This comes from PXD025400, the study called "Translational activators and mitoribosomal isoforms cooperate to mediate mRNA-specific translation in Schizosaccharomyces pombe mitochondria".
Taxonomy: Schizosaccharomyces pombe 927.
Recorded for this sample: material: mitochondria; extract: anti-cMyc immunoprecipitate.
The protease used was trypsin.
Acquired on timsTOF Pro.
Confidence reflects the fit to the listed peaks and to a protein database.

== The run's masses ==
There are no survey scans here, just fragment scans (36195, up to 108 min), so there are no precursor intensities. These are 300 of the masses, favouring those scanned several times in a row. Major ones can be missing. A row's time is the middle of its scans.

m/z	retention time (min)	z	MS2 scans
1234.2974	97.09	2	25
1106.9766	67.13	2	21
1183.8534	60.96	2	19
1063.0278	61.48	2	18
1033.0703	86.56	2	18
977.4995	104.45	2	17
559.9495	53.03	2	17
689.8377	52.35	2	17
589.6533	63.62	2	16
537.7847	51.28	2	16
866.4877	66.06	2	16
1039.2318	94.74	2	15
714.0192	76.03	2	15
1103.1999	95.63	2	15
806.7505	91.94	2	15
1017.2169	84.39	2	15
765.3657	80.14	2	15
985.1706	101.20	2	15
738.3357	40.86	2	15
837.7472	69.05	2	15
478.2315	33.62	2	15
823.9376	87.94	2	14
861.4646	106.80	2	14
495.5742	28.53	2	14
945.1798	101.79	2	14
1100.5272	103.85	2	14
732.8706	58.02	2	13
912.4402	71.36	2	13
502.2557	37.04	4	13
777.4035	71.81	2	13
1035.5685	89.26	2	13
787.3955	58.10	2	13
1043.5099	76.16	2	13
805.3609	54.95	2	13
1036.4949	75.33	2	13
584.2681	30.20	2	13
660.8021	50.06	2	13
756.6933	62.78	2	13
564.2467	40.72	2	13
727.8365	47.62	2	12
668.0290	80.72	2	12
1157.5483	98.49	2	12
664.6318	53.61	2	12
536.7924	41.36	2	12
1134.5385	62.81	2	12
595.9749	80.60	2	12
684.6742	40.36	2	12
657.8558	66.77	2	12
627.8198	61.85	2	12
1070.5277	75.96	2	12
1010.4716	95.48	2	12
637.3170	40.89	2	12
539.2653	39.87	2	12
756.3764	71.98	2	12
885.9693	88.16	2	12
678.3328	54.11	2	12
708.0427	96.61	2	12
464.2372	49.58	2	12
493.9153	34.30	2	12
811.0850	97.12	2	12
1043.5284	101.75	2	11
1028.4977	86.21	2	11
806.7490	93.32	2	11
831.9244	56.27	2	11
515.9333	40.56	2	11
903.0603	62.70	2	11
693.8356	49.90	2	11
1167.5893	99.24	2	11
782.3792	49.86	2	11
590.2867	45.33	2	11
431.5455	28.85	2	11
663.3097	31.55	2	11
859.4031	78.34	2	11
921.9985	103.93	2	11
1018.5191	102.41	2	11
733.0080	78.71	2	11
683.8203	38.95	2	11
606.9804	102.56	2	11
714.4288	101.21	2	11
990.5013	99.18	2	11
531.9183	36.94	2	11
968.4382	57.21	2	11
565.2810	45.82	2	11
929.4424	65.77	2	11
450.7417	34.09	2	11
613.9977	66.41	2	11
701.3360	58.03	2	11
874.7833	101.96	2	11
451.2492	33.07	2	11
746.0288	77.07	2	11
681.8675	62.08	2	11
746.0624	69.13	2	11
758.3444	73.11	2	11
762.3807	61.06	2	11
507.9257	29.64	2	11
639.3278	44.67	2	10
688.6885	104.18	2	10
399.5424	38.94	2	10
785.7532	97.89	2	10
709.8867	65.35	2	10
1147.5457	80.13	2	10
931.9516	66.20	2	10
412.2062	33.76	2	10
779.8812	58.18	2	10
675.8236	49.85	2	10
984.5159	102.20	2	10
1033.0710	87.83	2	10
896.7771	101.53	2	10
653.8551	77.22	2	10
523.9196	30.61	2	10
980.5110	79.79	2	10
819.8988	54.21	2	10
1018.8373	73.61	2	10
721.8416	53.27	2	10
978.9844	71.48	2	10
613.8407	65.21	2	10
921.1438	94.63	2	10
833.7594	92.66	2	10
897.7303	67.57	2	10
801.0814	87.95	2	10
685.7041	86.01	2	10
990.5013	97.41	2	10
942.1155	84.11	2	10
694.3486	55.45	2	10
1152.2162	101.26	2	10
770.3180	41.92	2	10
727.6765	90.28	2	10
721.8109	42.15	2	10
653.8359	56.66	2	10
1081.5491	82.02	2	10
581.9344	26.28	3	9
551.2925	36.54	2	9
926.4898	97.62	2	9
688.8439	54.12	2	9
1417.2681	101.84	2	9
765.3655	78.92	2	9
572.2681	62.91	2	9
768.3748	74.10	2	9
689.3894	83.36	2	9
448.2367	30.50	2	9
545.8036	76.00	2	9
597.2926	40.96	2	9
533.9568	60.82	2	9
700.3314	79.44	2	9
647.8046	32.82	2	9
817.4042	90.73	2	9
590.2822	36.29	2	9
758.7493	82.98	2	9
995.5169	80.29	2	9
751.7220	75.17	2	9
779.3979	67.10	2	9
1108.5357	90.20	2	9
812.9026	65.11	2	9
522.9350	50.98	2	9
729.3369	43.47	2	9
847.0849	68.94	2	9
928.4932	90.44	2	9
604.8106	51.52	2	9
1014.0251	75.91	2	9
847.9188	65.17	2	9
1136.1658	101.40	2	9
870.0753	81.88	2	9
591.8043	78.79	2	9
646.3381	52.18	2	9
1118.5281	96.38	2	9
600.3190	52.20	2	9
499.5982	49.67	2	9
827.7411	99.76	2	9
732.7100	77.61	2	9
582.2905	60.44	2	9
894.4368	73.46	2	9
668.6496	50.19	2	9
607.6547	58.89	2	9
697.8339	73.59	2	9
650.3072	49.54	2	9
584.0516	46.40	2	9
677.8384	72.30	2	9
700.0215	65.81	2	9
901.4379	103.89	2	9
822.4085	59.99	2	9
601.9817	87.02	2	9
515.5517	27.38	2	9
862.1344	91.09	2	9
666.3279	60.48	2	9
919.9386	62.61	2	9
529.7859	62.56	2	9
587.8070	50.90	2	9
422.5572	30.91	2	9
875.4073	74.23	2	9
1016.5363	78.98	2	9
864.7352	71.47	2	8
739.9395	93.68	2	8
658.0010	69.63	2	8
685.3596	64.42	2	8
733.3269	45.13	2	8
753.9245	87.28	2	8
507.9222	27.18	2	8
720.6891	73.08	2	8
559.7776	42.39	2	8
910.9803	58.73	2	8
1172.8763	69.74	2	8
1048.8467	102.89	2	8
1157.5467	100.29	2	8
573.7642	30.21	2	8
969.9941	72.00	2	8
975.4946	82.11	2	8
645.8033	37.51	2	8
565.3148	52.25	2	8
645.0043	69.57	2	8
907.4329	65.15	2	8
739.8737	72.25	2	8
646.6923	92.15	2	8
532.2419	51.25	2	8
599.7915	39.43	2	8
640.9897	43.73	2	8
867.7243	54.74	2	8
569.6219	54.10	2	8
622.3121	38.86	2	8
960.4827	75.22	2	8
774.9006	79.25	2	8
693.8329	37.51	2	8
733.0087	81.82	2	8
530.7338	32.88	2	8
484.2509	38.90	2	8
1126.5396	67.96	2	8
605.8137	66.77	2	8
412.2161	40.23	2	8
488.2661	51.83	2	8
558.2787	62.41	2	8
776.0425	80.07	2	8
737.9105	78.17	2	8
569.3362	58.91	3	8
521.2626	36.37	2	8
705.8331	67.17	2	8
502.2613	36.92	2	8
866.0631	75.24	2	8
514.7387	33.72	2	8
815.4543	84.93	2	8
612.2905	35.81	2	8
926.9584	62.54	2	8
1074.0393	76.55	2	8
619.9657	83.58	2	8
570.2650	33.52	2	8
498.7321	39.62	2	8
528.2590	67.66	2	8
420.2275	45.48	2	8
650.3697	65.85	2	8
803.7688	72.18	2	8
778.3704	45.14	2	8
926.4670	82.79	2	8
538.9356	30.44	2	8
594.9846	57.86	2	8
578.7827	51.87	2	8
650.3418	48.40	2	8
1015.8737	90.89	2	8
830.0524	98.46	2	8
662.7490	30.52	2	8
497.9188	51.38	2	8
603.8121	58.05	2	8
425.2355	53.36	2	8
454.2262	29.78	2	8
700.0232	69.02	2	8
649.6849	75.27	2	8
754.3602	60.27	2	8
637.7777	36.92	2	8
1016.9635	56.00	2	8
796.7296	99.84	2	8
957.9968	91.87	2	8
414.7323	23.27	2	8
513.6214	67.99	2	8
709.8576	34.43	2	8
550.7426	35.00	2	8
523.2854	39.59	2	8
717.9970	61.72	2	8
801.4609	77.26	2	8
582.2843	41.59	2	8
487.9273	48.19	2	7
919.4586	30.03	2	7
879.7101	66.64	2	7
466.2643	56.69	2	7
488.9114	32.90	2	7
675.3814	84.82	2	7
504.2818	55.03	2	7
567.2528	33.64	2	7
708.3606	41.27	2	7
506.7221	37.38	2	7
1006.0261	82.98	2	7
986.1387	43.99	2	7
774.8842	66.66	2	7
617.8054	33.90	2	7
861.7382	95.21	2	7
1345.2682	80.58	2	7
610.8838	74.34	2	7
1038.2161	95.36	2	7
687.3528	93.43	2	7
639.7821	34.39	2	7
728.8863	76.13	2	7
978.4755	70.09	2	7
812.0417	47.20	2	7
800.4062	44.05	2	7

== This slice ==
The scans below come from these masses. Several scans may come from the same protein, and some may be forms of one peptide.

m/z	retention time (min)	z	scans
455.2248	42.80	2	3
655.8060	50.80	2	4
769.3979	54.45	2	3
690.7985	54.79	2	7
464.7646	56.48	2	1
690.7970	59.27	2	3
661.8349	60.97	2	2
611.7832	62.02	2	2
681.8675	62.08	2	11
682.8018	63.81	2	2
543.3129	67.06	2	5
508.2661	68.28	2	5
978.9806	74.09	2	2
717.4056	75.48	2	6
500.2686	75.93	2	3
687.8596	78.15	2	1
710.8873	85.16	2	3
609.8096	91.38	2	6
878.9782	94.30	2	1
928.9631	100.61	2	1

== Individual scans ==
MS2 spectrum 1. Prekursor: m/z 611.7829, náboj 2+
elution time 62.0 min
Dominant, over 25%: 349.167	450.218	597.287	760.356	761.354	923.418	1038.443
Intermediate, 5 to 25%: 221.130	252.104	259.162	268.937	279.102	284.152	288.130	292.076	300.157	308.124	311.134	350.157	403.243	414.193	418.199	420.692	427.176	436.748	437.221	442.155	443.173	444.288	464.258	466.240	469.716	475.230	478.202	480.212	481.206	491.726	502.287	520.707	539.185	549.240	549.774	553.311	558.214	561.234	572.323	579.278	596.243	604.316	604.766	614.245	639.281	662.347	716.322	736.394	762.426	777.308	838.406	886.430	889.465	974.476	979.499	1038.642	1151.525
Suggested sequence: ALDYYFTSDK
Reliability: high, 99%
Source protein: Putative mannan endo-1,6-alpha-mannosidase C1198.07c (SPBC1198.07c, Q9P6I3)
Fragment assignments: 300.16 -> b3 | 349.17 -> y3 | 450.22 -> y4 | 579.28 -> y5-H2O | 597.29 -> y5 | 760.36 -> y6 | 923.42 -> y7 | 1038.44 -> y8 | 1151.53 -> y9

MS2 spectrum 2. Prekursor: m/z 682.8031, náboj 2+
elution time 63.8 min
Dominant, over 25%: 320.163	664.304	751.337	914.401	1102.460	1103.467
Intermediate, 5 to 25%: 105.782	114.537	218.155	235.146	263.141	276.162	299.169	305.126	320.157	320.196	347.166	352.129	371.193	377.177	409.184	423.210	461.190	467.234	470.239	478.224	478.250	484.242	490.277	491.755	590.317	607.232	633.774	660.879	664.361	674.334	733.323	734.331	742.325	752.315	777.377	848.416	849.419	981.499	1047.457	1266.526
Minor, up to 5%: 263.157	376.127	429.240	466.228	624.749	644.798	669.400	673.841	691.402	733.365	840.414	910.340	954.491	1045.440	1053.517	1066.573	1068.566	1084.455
Suggested sequence: VYGMYSWTSDR
Reliability: high, 99%
Source protein: Uncharacterized protein C23C11.06c (SPAC23C11.06c, O13912)
Fragment assignments: 235.15 -> a2 | 263.14 -> b2 | 320.16 -> b3 | 352.13 -> internal YGM | 377.18 -> y3 | 478.22 -> y4 | 624.75 -> y10-NH3^2+ | 664.30 -> y5 | 733.32 -> y6-H2O | 751.34 -> y6 | 914.40 -> y7 | 1045.44 -> y8 | 1084.46 -> y9-H2O | 1102.46 -> y9

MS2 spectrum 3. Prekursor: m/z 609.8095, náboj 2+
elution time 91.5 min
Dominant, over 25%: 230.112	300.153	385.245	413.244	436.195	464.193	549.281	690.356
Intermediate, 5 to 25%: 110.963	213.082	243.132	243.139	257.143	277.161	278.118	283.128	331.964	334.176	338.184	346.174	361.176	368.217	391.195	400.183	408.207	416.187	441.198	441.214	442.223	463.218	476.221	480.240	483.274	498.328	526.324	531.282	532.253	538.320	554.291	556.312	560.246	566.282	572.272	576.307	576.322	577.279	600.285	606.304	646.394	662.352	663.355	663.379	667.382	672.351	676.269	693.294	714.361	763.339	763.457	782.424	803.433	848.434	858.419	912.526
Suggested sequence: LGEIIYGGWPN
Reliability: high, 99%
Source protein: Uncharacterized protein C23C11.06c (SPAC23C11.06c, O13912)
Fragment assignments: 213.08 -> y2-NH3 | 230.11 -> y2 | 300.15 -> b3 | 334.18 -> internal IYG | 391.20 -> internal IYGG | 413.24 -> b4 | 416.19 -> y3 | 464.19 -> internal YGGW | 498.33 -> a5 | 526.32 -> b5 | 676.27 -> y6-NH3 | 693.29 -> y6 | 803.43 -> b8

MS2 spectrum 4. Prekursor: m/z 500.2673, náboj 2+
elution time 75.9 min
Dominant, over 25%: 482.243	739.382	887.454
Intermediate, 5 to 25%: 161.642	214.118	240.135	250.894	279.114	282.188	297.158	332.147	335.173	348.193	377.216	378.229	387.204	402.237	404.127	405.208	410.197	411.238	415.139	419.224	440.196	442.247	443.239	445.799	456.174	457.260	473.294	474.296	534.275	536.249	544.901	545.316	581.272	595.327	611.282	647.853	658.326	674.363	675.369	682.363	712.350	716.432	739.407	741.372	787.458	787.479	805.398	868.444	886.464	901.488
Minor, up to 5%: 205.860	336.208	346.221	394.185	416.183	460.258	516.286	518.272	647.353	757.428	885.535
Suggested sequence: IFGSIFMGK
Reliability: high, 99%
Source protein: Uncharacterized protein C23C11.06c (SPAC23C11.06c, O13912)
Fragment assignments: 335.17 -> y3 | 348.19 -> internal SIF | 377.22 -> a4 | 387.20 -> b4-H2O | 405.21 -> b4 | 482.24 -> y4 | 595.33 -> y5 | 647.35 -> b6-H2O | 682.36 -> y6 | 739.38 -> y7 | 868.44 -> y8-H2O | 886.46 -> y8

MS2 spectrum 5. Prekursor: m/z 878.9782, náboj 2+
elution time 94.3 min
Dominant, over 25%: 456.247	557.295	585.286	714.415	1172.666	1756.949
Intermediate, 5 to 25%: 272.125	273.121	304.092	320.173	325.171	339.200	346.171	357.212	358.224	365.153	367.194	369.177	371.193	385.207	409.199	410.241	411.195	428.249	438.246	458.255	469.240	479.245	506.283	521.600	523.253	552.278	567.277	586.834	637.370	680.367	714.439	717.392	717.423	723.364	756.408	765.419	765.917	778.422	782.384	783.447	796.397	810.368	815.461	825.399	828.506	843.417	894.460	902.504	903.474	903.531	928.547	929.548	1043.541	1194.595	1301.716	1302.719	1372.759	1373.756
Suggested sequence: SPSLAEPFTLPISEIR
Reliability: fairly high, 90%
Source protein: FACT complex subunit pob3 (pob3, O94529)
Fragment assignments: 272.13 -> b3 | 357.21 -> a4 | 367.19 -> b4-H2O | 385.21 -> b4 | 428.25 -> a5 | 456.25 -> b5 | 557.30 -> a6 | 567.28 -> b6-H2O | 585.29 -> b6 | 586.83 -> y10^2+ | 714.42 -> y6 | 778.42 -> y14-NH3^2+ | 928.55 -> y8 | 1043.54 -> b10 | 1172.67 -> y10 | 1301.72 -> y11 | 1302.72 -> y11 13C | 1372.76 -> y12 | 1373.76 -> y12 13C | 1756.95 -> precursor

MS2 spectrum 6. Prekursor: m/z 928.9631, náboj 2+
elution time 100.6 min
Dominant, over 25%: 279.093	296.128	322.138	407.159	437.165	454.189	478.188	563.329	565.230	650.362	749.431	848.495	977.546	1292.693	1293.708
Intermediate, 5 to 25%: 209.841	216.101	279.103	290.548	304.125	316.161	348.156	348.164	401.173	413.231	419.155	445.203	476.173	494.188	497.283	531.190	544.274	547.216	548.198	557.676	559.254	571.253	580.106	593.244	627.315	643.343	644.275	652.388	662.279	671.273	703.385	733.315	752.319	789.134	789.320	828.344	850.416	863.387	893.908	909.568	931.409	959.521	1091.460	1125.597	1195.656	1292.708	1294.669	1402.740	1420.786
Suggested sequence: ASYDQPAFEVVSQIFR
Reliability: high, 99%
Source protein: FACT complex subunit pob3 (pob3, O94529)
Fragment assignments: 304.13 -> b3-H2O | 322.14 -> b3 | 348.16 -> internal AFE | 407.16 -> internal YDQ | 419.16 -> b4-H2O | 437.17 -> b4 | 494.19 -> internal SYDQ | 544.27 -> internal PAFEV | 547.22 -> b5-H2O | 548.20 -> b5-NH3 | 563.33 -> y4 | 565.23 -> b5 | 643.34 -> internal PAFEVV | 644.28 -> b6-H2O | 650.36 -> y5 | 662.28 -> b6 | 733.32 -> b7 | 749.43 -> y6 | 848.50 -> y7 | 959.52 -> y8-H2O | 977.55 -> y8 | 1091.46 -> b10-NH3 | 1195.66 -> y10 | 1292.69 -> y11 | 1402.74 -> y12-H2O | 1420.79 -> y12

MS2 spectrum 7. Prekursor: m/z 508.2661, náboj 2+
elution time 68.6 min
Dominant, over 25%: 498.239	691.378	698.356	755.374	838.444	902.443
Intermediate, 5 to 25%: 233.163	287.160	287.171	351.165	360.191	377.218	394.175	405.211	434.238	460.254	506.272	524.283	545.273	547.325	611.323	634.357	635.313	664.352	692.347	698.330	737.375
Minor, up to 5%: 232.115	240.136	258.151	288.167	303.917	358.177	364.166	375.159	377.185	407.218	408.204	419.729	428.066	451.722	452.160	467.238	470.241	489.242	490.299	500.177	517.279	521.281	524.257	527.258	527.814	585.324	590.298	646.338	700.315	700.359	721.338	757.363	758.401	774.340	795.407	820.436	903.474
Against scan 4, this peptide measures about 16.00 Da heavier. Recurring here: that scan's b4. Moved by the same mass: that scan's y3 to 351.17, y4 to 498.24, y5 to 611.32, y6 to 698.36, y7 to 755.37.
Suggested sequence: IFGSIFM[Oxidation]GK
Reliability: high, 99%
Source protein: Uncharacterized protein C23C11.06c (SPAC23C11.06c, O13912)
Fragment assignments: 233.16 -> a2 | 287.17 -> y3-CH4SO | 351.17 -> y3 | 377.22 -> a4 | 405.21 -> b4 | 419.73 -> y8-CH4SO^2+ | 434.24 -> y4-CH4SO | 451.72 -> y8^2+ | 498.24 -> y4 | 547.33 -> y5-CH4SO | 611.32 -> y5 | 634.36 -> y6-CH4SO | 691.38 -> y7-CH4SO | 698.36 -> y6 | 737.38 -> y7-H2O | 755.37 -> y7 | 838.44 -> y8-CH4SO | 902.44 -> y8

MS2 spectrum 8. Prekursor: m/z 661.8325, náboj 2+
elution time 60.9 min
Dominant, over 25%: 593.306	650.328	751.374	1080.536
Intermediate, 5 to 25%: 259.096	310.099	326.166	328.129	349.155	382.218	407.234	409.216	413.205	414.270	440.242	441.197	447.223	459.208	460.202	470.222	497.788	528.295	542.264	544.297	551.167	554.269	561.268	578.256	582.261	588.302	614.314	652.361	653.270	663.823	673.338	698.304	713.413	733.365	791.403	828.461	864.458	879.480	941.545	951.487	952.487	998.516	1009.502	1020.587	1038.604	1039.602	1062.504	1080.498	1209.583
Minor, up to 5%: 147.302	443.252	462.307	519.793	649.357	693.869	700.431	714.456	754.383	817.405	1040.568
Suggested sequence: IEESLTGPSFSR
Reliability: high, 99%
Source protein: Uncharacterized protein C23C11.06c (SPAC23C11.06c, O13912)
Fragment assignments: 409.22 -> y3 | 441.20 -> b4-H2O | 459.21 -> b4 | 593.31 -> y5 | 650.33 -> y6 | 673.34 -> b6 | 733.37 -> y7-H2O | 751.37 -> y7 | 864.46 -> y8 | 951.49 -> y9 | 1062.50 -> y10-H2O | 1080.54 -> y10 | 1209.58 -> y11

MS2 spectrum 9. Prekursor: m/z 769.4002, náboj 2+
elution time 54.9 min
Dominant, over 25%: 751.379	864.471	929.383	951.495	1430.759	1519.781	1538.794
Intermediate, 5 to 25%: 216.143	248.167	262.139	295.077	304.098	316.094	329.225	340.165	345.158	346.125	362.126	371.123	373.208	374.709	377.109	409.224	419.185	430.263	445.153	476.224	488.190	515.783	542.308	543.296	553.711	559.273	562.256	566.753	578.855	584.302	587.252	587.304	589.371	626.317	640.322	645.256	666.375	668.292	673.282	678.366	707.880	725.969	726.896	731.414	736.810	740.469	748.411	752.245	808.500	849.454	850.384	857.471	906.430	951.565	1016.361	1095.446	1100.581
Compared with scan 8, the neutral mass is about 215.14 Da heavier. Recurring here: scan 8's y3, y7, y8 and y9.
Suggested sequence: SKIEESLTGPSFSR
Reliability: fairly high, 90%
Source protein: Uncharacterized protein C23C11.06c (SPAC23C11.06c, O13912)
Fragment assignments: 329.23 -> b3 | 409.22 -> y3 | 587.30 -> b5 | 751.38 -> y7 | 864.47 -> y8 | 951.50 -> y9

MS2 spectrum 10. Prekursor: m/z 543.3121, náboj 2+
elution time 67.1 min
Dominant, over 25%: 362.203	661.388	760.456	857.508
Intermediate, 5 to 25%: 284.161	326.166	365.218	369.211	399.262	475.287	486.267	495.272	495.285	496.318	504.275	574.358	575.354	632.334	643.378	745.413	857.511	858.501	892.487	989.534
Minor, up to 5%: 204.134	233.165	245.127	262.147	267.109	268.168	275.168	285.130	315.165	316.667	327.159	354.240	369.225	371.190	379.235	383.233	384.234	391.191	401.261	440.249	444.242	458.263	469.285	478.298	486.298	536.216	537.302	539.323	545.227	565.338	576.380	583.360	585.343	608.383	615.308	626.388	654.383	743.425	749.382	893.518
Suggested sequence: DLPVSVISAGK
Reliability: high, 99%
Source protein: Uncharacterized protein C23C11.06c (SPAC23C11.06c, O13912)
Fragment assignments: 204.13 -> y2 | 275.17 -> y3 | 284.16 -> internal PVS | 362.20 -> y4 | 399.26 -> internal VSVI | 458.26 -> y5-NH3 | 475.29 -> y5 | 574.36 -> y6 | 643.38 -> y7-H2O | 661.39 -> y7 | 743.43 -> y8-NH3 | 760.46 -> y8 | 857.51 -> y9

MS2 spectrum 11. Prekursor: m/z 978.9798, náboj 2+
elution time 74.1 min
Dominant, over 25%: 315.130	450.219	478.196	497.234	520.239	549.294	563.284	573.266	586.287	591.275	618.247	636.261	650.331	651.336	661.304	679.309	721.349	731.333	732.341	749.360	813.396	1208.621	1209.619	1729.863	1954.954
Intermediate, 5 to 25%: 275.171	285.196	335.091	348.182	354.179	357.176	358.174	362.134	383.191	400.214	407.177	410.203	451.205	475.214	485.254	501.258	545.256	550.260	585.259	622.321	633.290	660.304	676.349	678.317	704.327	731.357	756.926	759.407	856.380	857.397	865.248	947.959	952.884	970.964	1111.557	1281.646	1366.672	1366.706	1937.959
Suggested sequence: AYDGALSAPGQLYTVTDSK
Reliability: high, 99%
Source protein: Uncharacterized protein C23C11.06c (SPAC23C11.06c, O13912)
Fragment assignments: 354.18 -> internal APGQ | 357.18 -> internal DGAL | 450.22 -> y4 | 478.20 -> b5 | 549.29 -> y5 | 563.28 -> a6 | 573.27 -> b6-H2O | 591.28 -> b6 | 650.33 -> y6 | 660.30 -> b7-H2O | 678.32 -> b7 | 721.35 -> a8 | 731.33 -> b8-H2O | 749.36 -> b8 | 813.40 -> y7 | 1111.56 -> y10 | 1208.62 -> y11 | 1366.67 -> y13

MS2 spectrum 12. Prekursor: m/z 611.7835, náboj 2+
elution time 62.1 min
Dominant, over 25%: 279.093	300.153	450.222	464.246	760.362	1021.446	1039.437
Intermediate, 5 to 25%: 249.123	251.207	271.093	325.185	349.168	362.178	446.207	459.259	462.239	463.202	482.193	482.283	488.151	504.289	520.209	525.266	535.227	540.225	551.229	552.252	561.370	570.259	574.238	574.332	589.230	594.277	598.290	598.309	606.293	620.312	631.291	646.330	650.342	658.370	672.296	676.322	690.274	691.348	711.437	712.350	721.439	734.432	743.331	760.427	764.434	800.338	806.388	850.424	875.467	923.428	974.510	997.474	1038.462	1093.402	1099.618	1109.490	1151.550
The same precursor as scan 1 and at about the same time. Recurring here: scan 1's b3, y3, y4, y6, y7, y8 and y9.
Suggested sequence: ALDYYFTSDK
Reliability: high, 99%
Source protein: Putative mannan endo-1,6-alpha-mannosidase C1198.07c (SPBC1198.07c, Q9P6I3)
Fragment assignments: 300.15 -> b3 | 349.17 -> y3 | 450.22 -> y4 | 743.33 -> y6-NH3 | 760.36 -> y6 | 923.43 -> y7 | 1038.46 -> y8 | 1151.55 -> y9

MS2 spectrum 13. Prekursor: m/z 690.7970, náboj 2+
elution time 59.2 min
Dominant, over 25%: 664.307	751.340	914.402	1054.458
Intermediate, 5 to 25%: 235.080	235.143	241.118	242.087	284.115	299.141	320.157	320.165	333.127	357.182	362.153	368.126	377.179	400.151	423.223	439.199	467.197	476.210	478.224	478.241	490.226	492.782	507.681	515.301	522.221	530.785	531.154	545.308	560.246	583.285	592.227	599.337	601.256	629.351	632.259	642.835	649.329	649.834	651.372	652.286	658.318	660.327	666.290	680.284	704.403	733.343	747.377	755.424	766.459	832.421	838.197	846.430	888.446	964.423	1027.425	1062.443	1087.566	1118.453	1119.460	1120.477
Against scan 2, this peptide measures about 15.99 Da heavier. Shared peaks include that scan's b3, y3, y4, y5, y6 and y7. Shifted by that mass: that scan's y9 to 1118.45.
Suggested sequence: VYGM[Oxidation]YSWTSDR
Reliability: high, 99%
Source protein: Uncharacterized protein C23C11.06c (SPAC23C11.06c, O13912)
Fragment assignments: 235.14 -> a2 | 320.16 -> b3 | 368.13 -> internal YGM[Oxidation] | 377.18 -> y3 | 439.20 -> a4 | 467.20 -> b4 | 478.22 -> y4 | 522.22 -> y8-H2O^2+ | 632.26 -> y10-H2O^2+ | 664.31 -> y5 | 751.34 -> y6 | 914.40 -> y7 | 1054.46 -> y9-CH4SO | 1118.45 -> y9

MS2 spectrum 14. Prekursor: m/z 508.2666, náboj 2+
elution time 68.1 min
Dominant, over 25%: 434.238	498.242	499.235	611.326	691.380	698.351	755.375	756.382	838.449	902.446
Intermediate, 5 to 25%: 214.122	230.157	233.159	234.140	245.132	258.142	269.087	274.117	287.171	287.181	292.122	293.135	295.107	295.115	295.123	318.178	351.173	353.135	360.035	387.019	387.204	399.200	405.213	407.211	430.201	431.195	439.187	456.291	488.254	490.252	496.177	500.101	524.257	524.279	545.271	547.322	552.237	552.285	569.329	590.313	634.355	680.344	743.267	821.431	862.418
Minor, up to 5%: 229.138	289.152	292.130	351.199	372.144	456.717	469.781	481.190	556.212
Same precursor as scan 7 and at about the same time. The peaks in common include that scan's b4, y3, y4, y5, y6, y7 and y8.
Suggested sequence: IFGSIFM[Oxidation]GK
Reliability: high, 99%
Source protein: Uncharacterized protein C23C11.06c (SPAC23C11.06c, O13912)
Fragment assignments: 274.12 -> internal FGS-H2O | 287.17 -> y3-CH4SO | 292.13 -> internal FGS | 318.18 -> b3 | 351.17 -> y3 | 387.20 -> b4-H2O | 405.21 -> b4 | 434.24 -> y4-CH4SO | 498.24 -> y4 | 547.32 -> y5-CH4SO | 611.33 -> y5 | 634.36 -> y6-CH4SO | 680.34 -> y6-H2O | 691.38 -> y7-CH4SO | 698.35 -> y6 | 755.38 -> y7 | 838.45 -> y8-CH4SO | 902.45 -> y8

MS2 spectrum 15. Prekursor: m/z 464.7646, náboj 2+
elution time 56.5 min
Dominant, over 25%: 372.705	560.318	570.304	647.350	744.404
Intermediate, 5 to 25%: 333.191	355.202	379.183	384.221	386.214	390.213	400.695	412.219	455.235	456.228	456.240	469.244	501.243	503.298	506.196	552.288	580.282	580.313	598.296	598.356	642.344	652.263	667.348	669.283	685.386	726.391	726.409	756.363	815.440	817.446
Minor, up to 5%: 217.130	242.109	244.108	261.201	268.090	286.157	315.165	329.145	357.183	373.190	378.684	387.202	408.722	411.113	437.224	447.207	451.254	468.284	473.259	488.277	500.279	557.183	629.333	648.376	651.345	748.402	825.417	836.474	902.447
Suggested sequence: IAPSGLGWK
Reliability: high, 99%
Source protein: FACT complex subunit pob3 (pob3, O94529)
Fragment assignments: 244.11 -> internal GW | 315.17 -> internal SGLG | 333.19 -> y2 | 372.71 -> y7^2+ | 373.19 -> y3-NH3 | 390.21 -> y3 | 412.22 -> internal PSGLG | 503.30 -> y4 | 560.32 -> y5 | 598.30 -> internal PSGLGW | 647.35 -> y6 | 726.39 -> y7-H2O | 744.40 -> y7 | 815.44 -> y8

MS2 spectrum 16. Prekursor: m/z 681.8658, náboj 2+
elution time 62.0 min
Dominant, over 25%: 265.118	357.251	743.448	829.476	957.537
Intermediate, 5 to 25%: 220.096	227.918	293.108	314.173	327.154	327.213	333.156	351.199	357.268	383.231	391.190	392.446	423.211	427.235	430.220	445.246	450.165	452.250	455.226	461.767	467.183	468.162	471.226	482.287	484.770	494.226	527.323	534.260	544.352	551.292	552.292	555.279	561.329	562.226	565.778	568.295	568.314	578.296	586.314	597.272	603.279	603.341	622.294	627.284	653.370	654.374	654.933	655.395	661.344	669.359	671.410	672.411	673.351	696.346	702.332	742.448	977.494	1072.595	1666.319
Suggested sequence: YELQSAQSVLPK
Reliability: high, 99%
Source protein: Uncharacterized protein C23C11.06c (SPAC23C11.06c, O13912)
Fragment assignments: 265.12 -> a2 | 357.25 -> y3 | 534.26 -> b4 | 603.28 -> b5-H2O | 654.37 -> y6-NH3 | 671.41 -> y6 | 673.35 -> precursor-NH3^2+ | 742.45 -> y7 | 829.48 -> y8 | 957.54 -> y9

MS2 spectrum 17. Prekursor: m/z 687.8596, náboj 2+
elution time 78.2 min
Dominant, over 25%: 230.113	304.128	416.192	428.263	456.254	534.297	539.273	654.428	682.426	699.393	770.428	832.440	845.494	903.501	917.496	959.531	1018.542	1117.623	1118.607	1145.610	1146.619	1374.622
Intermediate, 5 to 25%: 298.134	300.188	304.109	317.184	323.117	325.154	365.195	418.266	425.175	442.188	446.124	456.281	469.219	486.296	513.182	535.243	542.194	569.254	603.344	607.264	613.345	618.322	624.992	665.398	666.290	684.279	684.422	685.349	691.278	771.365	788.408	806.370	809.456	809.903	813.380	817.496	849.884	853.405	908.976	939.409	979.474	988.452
Compared with scan 3, the neutral mass is about 156.10 Da heavier. The peaks in common include that scan's y2 and y3. Shifted by that mass: scan 3's b3 to 456.25 (b4 here), b5 to 682.43 (b6 here), b8 to 959.53 (b9 here).
Suggested sequence: RLGEIIYGGWPN
Reliability: high, 99%
Source protein: Uncharacterized protein C23C11.06c (SPAC23C11.06c, O13912)
Fragment assignments: 230.11 -> y2 | 416.19 -> y3 | 428.26 -> a4 | 456.25 -> b4 | 654.43 -> a6 | 665.40 -> b6-NH3 | 682.43 -> b6 | 817.50 -> a7 | 845.49 -> b7 | 959.53 -> b9 | 1145.61 -> b10 | 1146.62 -> b10 13C

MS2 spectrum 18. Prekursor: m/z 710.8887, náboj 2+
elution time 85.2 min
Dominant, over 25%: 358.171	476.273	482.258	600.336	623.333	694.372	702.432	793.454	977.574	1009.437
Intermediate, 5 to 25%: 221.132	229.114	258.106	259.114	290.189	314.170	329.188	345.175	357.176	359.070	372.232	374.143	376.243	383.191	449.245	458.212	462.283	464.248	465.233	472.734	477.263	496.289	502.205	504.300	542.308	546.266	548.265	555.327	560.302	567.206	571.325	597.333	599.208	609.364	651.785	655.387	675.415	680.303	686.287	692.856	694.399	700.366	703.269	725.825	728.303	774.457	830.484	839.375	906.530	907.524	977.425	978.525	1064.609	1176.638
Suggested sequence: VEQSALVAFLESK
Reliability: high, 99%
Source protein: FACT complex subunit pob3 (pob3, O94529)
Fragment assignments: 229.11 -> b2 | 329.19 -> a3 | 345.18 -> y3-H2O | 357.18 -> b3 | 476.27 -> y4 | 623.33 -> y5 | 694.37 -> y6 | 793.45 -> y7 | 906.53 -> y8 | 977.57 -> y9 | 1064.61 -> y10

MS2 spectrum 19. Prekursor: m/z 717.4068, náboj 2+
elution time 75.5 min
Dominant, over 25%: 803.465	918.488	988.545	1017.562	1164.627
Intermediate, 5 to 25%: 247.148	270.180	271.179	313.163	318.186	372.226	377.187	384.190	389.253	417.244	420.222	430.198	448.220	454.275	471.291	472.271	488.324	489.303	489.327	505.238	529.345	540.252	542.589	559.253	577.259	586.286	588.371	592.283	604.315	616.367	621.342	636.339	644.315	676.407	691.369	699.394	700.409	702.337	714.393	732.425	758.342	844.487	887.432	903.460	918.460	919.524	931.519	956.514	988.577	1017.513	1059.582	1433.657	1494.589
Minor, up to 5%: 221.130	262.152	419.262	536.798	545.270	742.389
Suggested sequence: GIVFVDAGSVQTLK
Reliability: high, 99%
Source protein: Uncharacterized protein C23C11.06c (SPAC23C11.06c, O13912)
Fragment assignments: 270.18 -> b3 | 471.29 -> y4-H2O | 472.27 -> y4-NH3 | 489.30 -> y4 | 588.37 -> y5 | 732.43 -> y7 | 803.47 -> y8 | 918.49 -> y9 | 1017.56 -> y10 | 1164.63 -> y11

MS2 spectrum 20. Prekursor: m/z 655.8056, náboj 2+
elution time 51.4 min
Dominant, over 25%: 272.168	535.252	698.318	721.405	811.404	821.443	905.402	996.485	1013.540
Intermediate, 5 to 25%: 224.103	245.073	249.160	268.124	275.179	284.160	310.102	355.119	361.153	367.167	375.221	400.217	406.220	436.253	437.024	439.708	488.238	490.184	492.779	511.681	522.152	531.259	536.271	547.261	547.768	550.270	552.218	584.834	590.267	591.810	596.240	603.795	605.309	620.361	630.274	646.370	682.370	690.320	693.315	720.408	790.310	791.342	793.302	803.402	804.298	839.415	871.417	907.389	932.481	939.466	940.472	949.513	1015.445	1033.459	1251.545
Suggested sequence: ANEGQLYC[Carbamidomethyl]LDK
Reliability: high, 99%
Source protein: FACT complex subunit pob3 (pob3, O94529)
Fragment assignments: 355.12 -> b4-NH3 | 375.22 -> y3 | 535.25 -> y4 | 550.27 -> internal LYC[Carbamidomethyl]L | 698.32 -> y5 | 811.40 -> y6 | 939.47 -> y7 | 996.49 -> y8

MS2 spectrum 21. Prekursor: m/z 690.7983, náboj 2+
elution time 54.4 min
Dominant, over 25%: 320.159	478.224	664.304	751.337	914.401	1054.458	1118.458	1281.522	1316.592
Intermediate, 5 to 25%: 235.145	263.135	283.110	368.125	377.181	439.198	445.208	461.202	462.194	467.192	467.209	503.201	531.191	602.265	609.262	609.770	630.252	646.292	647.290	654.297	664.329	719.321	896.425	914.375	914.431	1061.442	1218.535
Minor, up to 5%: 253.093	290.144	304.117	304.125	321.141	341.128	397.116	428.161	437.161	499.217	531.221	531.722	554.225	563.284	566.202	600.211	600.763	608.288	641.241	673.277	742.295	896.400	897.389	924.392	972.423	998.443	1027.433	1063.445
The same precursor as scan 13, but 5 min earlier. Shared peaks include scan 13's b3, b4, y3, y4, y5, y6, y7 and y9.
Suggested sequence: VYGM[Oxidation]YSWTSDR
Reliability: high, 99%
Source protein: Uncharacterized protein C23C11.06c (SPAC23C11.06c, O13912)
Fragment assignments: 235.15 -> a2 | 263.14 -> b2 | 290.14 -> y2 | 320.16 -> b3 | 368.13 -> internal YGM[Oxidation] | 377.18 -> y3 | 439.20 -> a4 | 461.20 -> y4-NH3 | 462.19 -> internal SWTS | 467.19 -> b4 | 478.22 -> y4 | 531.19 -> internal YGM[Oxidation]Y | 531.22 -> y8^2+ | 531.72 -> y8^2+ 13C | 602.27 -> a5 | 630.25 -> b5 | 646.29 -> y5-H2O | 664.30 -> y5 | 751.34 -> y6 | 896.40 -> y7-H2O | 914.40 -> y7 | 1054.46 -> y9-CH4SO | 1061.44 -> y8 | 1118.46 -> y9 | 1281.52 -> y10

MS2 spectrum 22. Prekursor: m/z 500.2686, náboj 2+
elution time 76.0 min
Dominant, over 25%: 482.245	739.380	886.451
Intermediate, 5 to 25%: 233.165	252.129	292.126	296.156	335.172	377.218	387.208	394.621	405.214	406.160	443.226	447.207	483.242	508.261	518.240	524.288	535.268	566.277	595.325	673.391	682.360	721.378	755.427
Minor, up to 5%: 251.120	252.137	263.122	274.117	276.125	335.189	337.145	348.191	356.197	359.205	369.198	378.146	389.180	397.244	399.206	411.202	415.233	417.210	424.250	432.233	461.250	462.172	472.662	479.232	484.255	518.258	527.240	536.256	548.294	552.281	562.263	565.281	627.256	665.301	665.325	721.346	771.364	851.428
The same precursor as scan 4 and at about the same time. Recurring here: that scan's b4, y3, y4, y5, y6, y7 and y8.
Suggested sequence: IFGSIFMGK
Reliability: high, 99%
Source protein: Uncharacterized protein C23C11.06c (SPAC23C11.06c, O13912)
Fragment assignments: 233.17 -> a2 | 335.17 -> y3 | 348.19 -> internal SIF | 377.22 -> a4 | 405.21 -> b4 | 479.23 -> internal SIFM | 482.25 -> y4 | 595.33 -> y5 | 682.36 -> y6 | 721.38 -> y7-H2O | 739.38 -> y7 | 886.45 -> y8

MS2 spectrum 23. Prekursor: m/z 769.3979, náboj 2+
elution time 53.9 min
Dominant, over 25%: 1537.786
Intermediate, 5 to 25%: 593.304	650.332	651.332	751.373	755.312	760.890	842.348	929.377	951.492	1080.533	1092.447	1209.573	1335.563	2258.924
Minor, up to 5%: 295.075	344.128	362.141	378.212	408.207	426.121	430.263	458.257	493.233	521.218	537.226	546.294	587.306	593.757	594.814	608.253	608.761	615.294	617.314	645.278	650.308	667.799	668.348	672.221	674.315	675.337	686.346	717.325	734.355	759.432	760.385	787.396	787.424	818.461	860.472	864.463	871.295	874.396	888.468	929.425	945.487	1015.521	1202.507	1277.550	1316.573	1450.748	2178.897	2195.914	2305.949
The same precursor as scan 9. The peaks in common include scan 9's b5, y7, y8 and y9.
Suggested sequence: SKIEESLTGPSFSR
Reliability: high, 99%
Source protein: Uncharacterized protein C23C11.06c (SPAC23C11.06c, O13912)
Fragment assignments: 430.26 -> a4 | 458.26 -> b4 | 587.31 -> b5 | 593.30 -> y5 | 650.33 -> y6 | 734.36 -> y7-NH3 | 751.37 -> y7 | 760.39 -> precursor-H2O^2+ | 760.89 -> precursor-NH3^2+ | 787.42 -> b7 | 860.47 -> a8 | 864.46 -> y8 | 888.47 -> b8 | 945.49 -> b9 | 951.49 -> y9 | 1080.53 -> y10 | 1209.57 -> y11 | 1450.75 -> y13 | 1537.79 -> precursor

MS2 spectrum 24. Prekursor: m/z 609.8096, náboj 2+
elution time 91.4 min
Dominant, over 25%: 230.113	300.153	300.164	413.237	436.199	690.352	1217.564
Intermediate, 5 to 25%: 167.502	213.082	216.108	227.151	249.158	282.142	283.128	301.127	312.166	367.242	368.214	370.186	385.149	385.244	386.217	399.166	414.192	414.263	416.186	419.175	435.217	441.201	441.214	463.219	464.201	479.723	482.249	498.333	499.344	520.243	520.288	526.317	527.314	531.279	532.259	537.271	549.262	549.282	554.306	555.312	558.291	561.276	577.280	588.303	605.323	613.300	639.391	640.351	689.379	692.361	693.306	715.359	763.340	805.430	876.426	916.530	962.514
The same precursor as scan 3 and at about the same time. Shared peaks include that scan's b3, b4, b5, y2, y3 and y6.
Suggested sequence: LGEIIYGGWPN
Reliability: high, 99%
Source protein: Uncharacterized protein C23C11.06c (SPAC23C11.06c, O13912)
Fragment assignments: 213.08 -> y2-NH3 | 230.11 -> y2 | 282.14 -> b3-H2O | 300.15 -> b3 | 301.13 -> internal GGW | 385.24 -> a4 | 399.17 -> y3-NH3 | 413.24 -> b4 | 416.19 -> y3 | 526.32 -> b5 | 689.38 -> b6 | 693.31 -> y6

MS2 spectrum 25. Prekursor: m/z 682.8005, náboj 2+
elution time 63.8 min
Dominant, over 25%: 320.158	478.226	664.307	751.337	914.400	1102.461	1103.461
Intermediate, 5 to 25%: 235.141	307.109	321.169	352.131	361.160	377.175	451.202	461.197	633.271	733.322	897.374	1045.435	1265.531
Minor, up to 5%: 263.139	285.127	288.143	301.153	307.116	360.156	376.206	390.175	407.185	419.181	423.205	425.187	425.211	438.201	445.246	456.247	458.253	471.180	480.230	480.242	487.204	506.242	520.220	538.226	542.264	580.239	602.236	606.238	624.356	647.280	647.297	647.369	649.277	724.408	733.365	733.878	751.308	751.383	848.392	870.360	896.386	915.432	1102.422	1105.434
Same precursor as scan 2 and at about the same time. The peaks in common include scan 2's b3, y3, y4, y5, y6, y7, y8 and y9.
Suggested sequence: VYGMYSWTSDR
Reliability: high, 99%
Source protein: Uncharacterized protein C23C11.06c (SPAC23C11.06c, O13912)
Fragment assignments: 235.14 -> a2 | 263.14 -> b2 | 320.16 -> b3 | 352.13 -> internal YGM | 360.16 -> y3-NH3 | 377.18 -> y3 | 423.21 -> a4 | 451.20 -> b4 | 461.20 -> y4-NH3 | 478.23 -> y4 | 538.23 -> internal YSWT | 633.27 -> y10^2+ | 647.28 -> y5-NH3 | 664.31 -> y5 | 733.32 -> y6-H2O | 751.34 -> y6 | 896.39 -> y7-H2O | 897.37 -> y7-NH3 | 914.40 -> y7 | 1045.44 -> y8 | 1102.46 -> y9 | 1265.53 -> y10

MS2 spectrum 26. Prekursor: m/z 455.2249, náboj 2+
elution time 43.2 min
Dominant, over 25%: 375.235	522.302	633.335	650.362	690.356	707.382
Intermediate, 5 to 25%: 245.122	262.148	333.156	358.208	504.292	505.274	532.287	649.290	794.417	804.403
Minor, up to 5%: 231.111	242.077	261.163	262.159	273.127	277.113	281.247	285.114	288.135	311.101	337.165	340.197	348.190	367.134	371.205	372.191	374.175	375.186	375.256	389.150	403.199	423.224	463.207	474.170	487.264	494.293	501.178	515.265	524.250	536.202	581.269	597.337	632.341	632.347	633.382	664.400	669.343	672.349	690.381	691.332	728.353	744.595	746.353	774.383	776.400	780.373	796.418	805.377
Suggested sequence: DSGQFLSR
Reliability: high, 99%
Source protein: Uncharacterized protein C23C11.06c (SPAC23C11.06c, O13912)
Fragment assignments: 242.08 -> b3-H2O | 245.12 -> y2-NH3 | 262.15 -> y2 | 333.16 -> internal GQF | 348.19 -> internal FLS | 358.21 -> y3-NH3 | 375.24 -> y3 | 504.29 -> y4-H2O | 505.27 -> y4-NH3 | 522.30 -> y4 | 632.35 -> y5-H2O | 633.34 -> y5-NH3 | 650.36 -> y5 | 690.36 -> y6-NH3 | 707.38 -> y6 | 776.40 -> y7-H2O | 794.42 -> y7

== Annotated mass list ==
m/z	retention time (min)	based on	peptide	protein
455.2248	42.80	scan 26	DSGQFLSR	SPAC23C11.06c
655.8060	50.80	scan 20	ANEGQLYC[Carbamidomethyl]LDK	pob3
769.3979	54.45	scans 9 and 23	SKIEESLTGPSFSR	SPAC23C11.06c
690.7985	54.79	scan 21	VYGM[Oxidation]YSWTSDR	SPAC23C11.06c
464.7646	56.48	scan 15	IAPSGLGWK	pob3
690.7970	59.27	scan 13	VYGM[Oxidation]YSWTSDR	SPAC23C11.06c
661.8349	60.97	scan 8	IEESLTGPSFSR	SPAC23C11.06c
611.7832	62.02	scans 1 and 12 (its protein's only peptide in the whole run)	ALDYYFTSDK	SPBC1198.07c (rests on one peptide)
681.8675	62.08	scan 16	YELQSAQSVLPK	SPAC23C11.06c
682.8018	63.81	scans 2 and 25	VYGMYSWTSDR	SPAC23C11.06c
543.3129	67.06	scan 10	DLPVSVISAGK	SPAC23C11.06c
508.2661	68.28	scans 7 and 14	IFGSIFM[Oxidation]GK	SPAC23C11.06c
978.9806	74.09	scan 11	AYDGALSAPGQLYTVTDSK	SPAC23C11.06c
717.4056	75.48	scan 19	GIVFVDAGSVQTLK	SPAC23C11.06c
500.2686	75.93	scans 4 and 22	IFGSIFMGK	SPAC23C11.06c
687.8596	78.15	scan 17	RLGEIIYGGWPN	SPAC23C11.06c
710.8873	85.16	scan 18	VEQSALVAFLESK	pob3
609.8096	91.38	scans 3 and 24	LGEIIYGGWPN	SPAC23C11.06c
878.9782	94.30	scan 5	SPSLAEPFTLPISEIR	pob3
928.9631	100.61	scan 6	ASYDQPAFEVVSQIFR	pob3

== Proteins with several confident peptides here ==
- Scans 2, 3, 4, 7, 8, 9, 10, 11, 13, 14, 16, 17, 19, 21, 22, 23, 24, 25 and 26: 11 peptides of Uncharacterized protein C23C11.06c (SPAC23C11.06c, O13912). These scans cover residues 223-241, 375-396, 413-421, 427-437, 441-477 and 524-535 of its 535 residues.
- Scans 5, 6, 15, 18 and 20: 5 peptides of FACT complex subunit pob3 (pob3, O94529). These scans cover residues 24-48, 319-334, 362-372 and 427-439 of its 512 residues.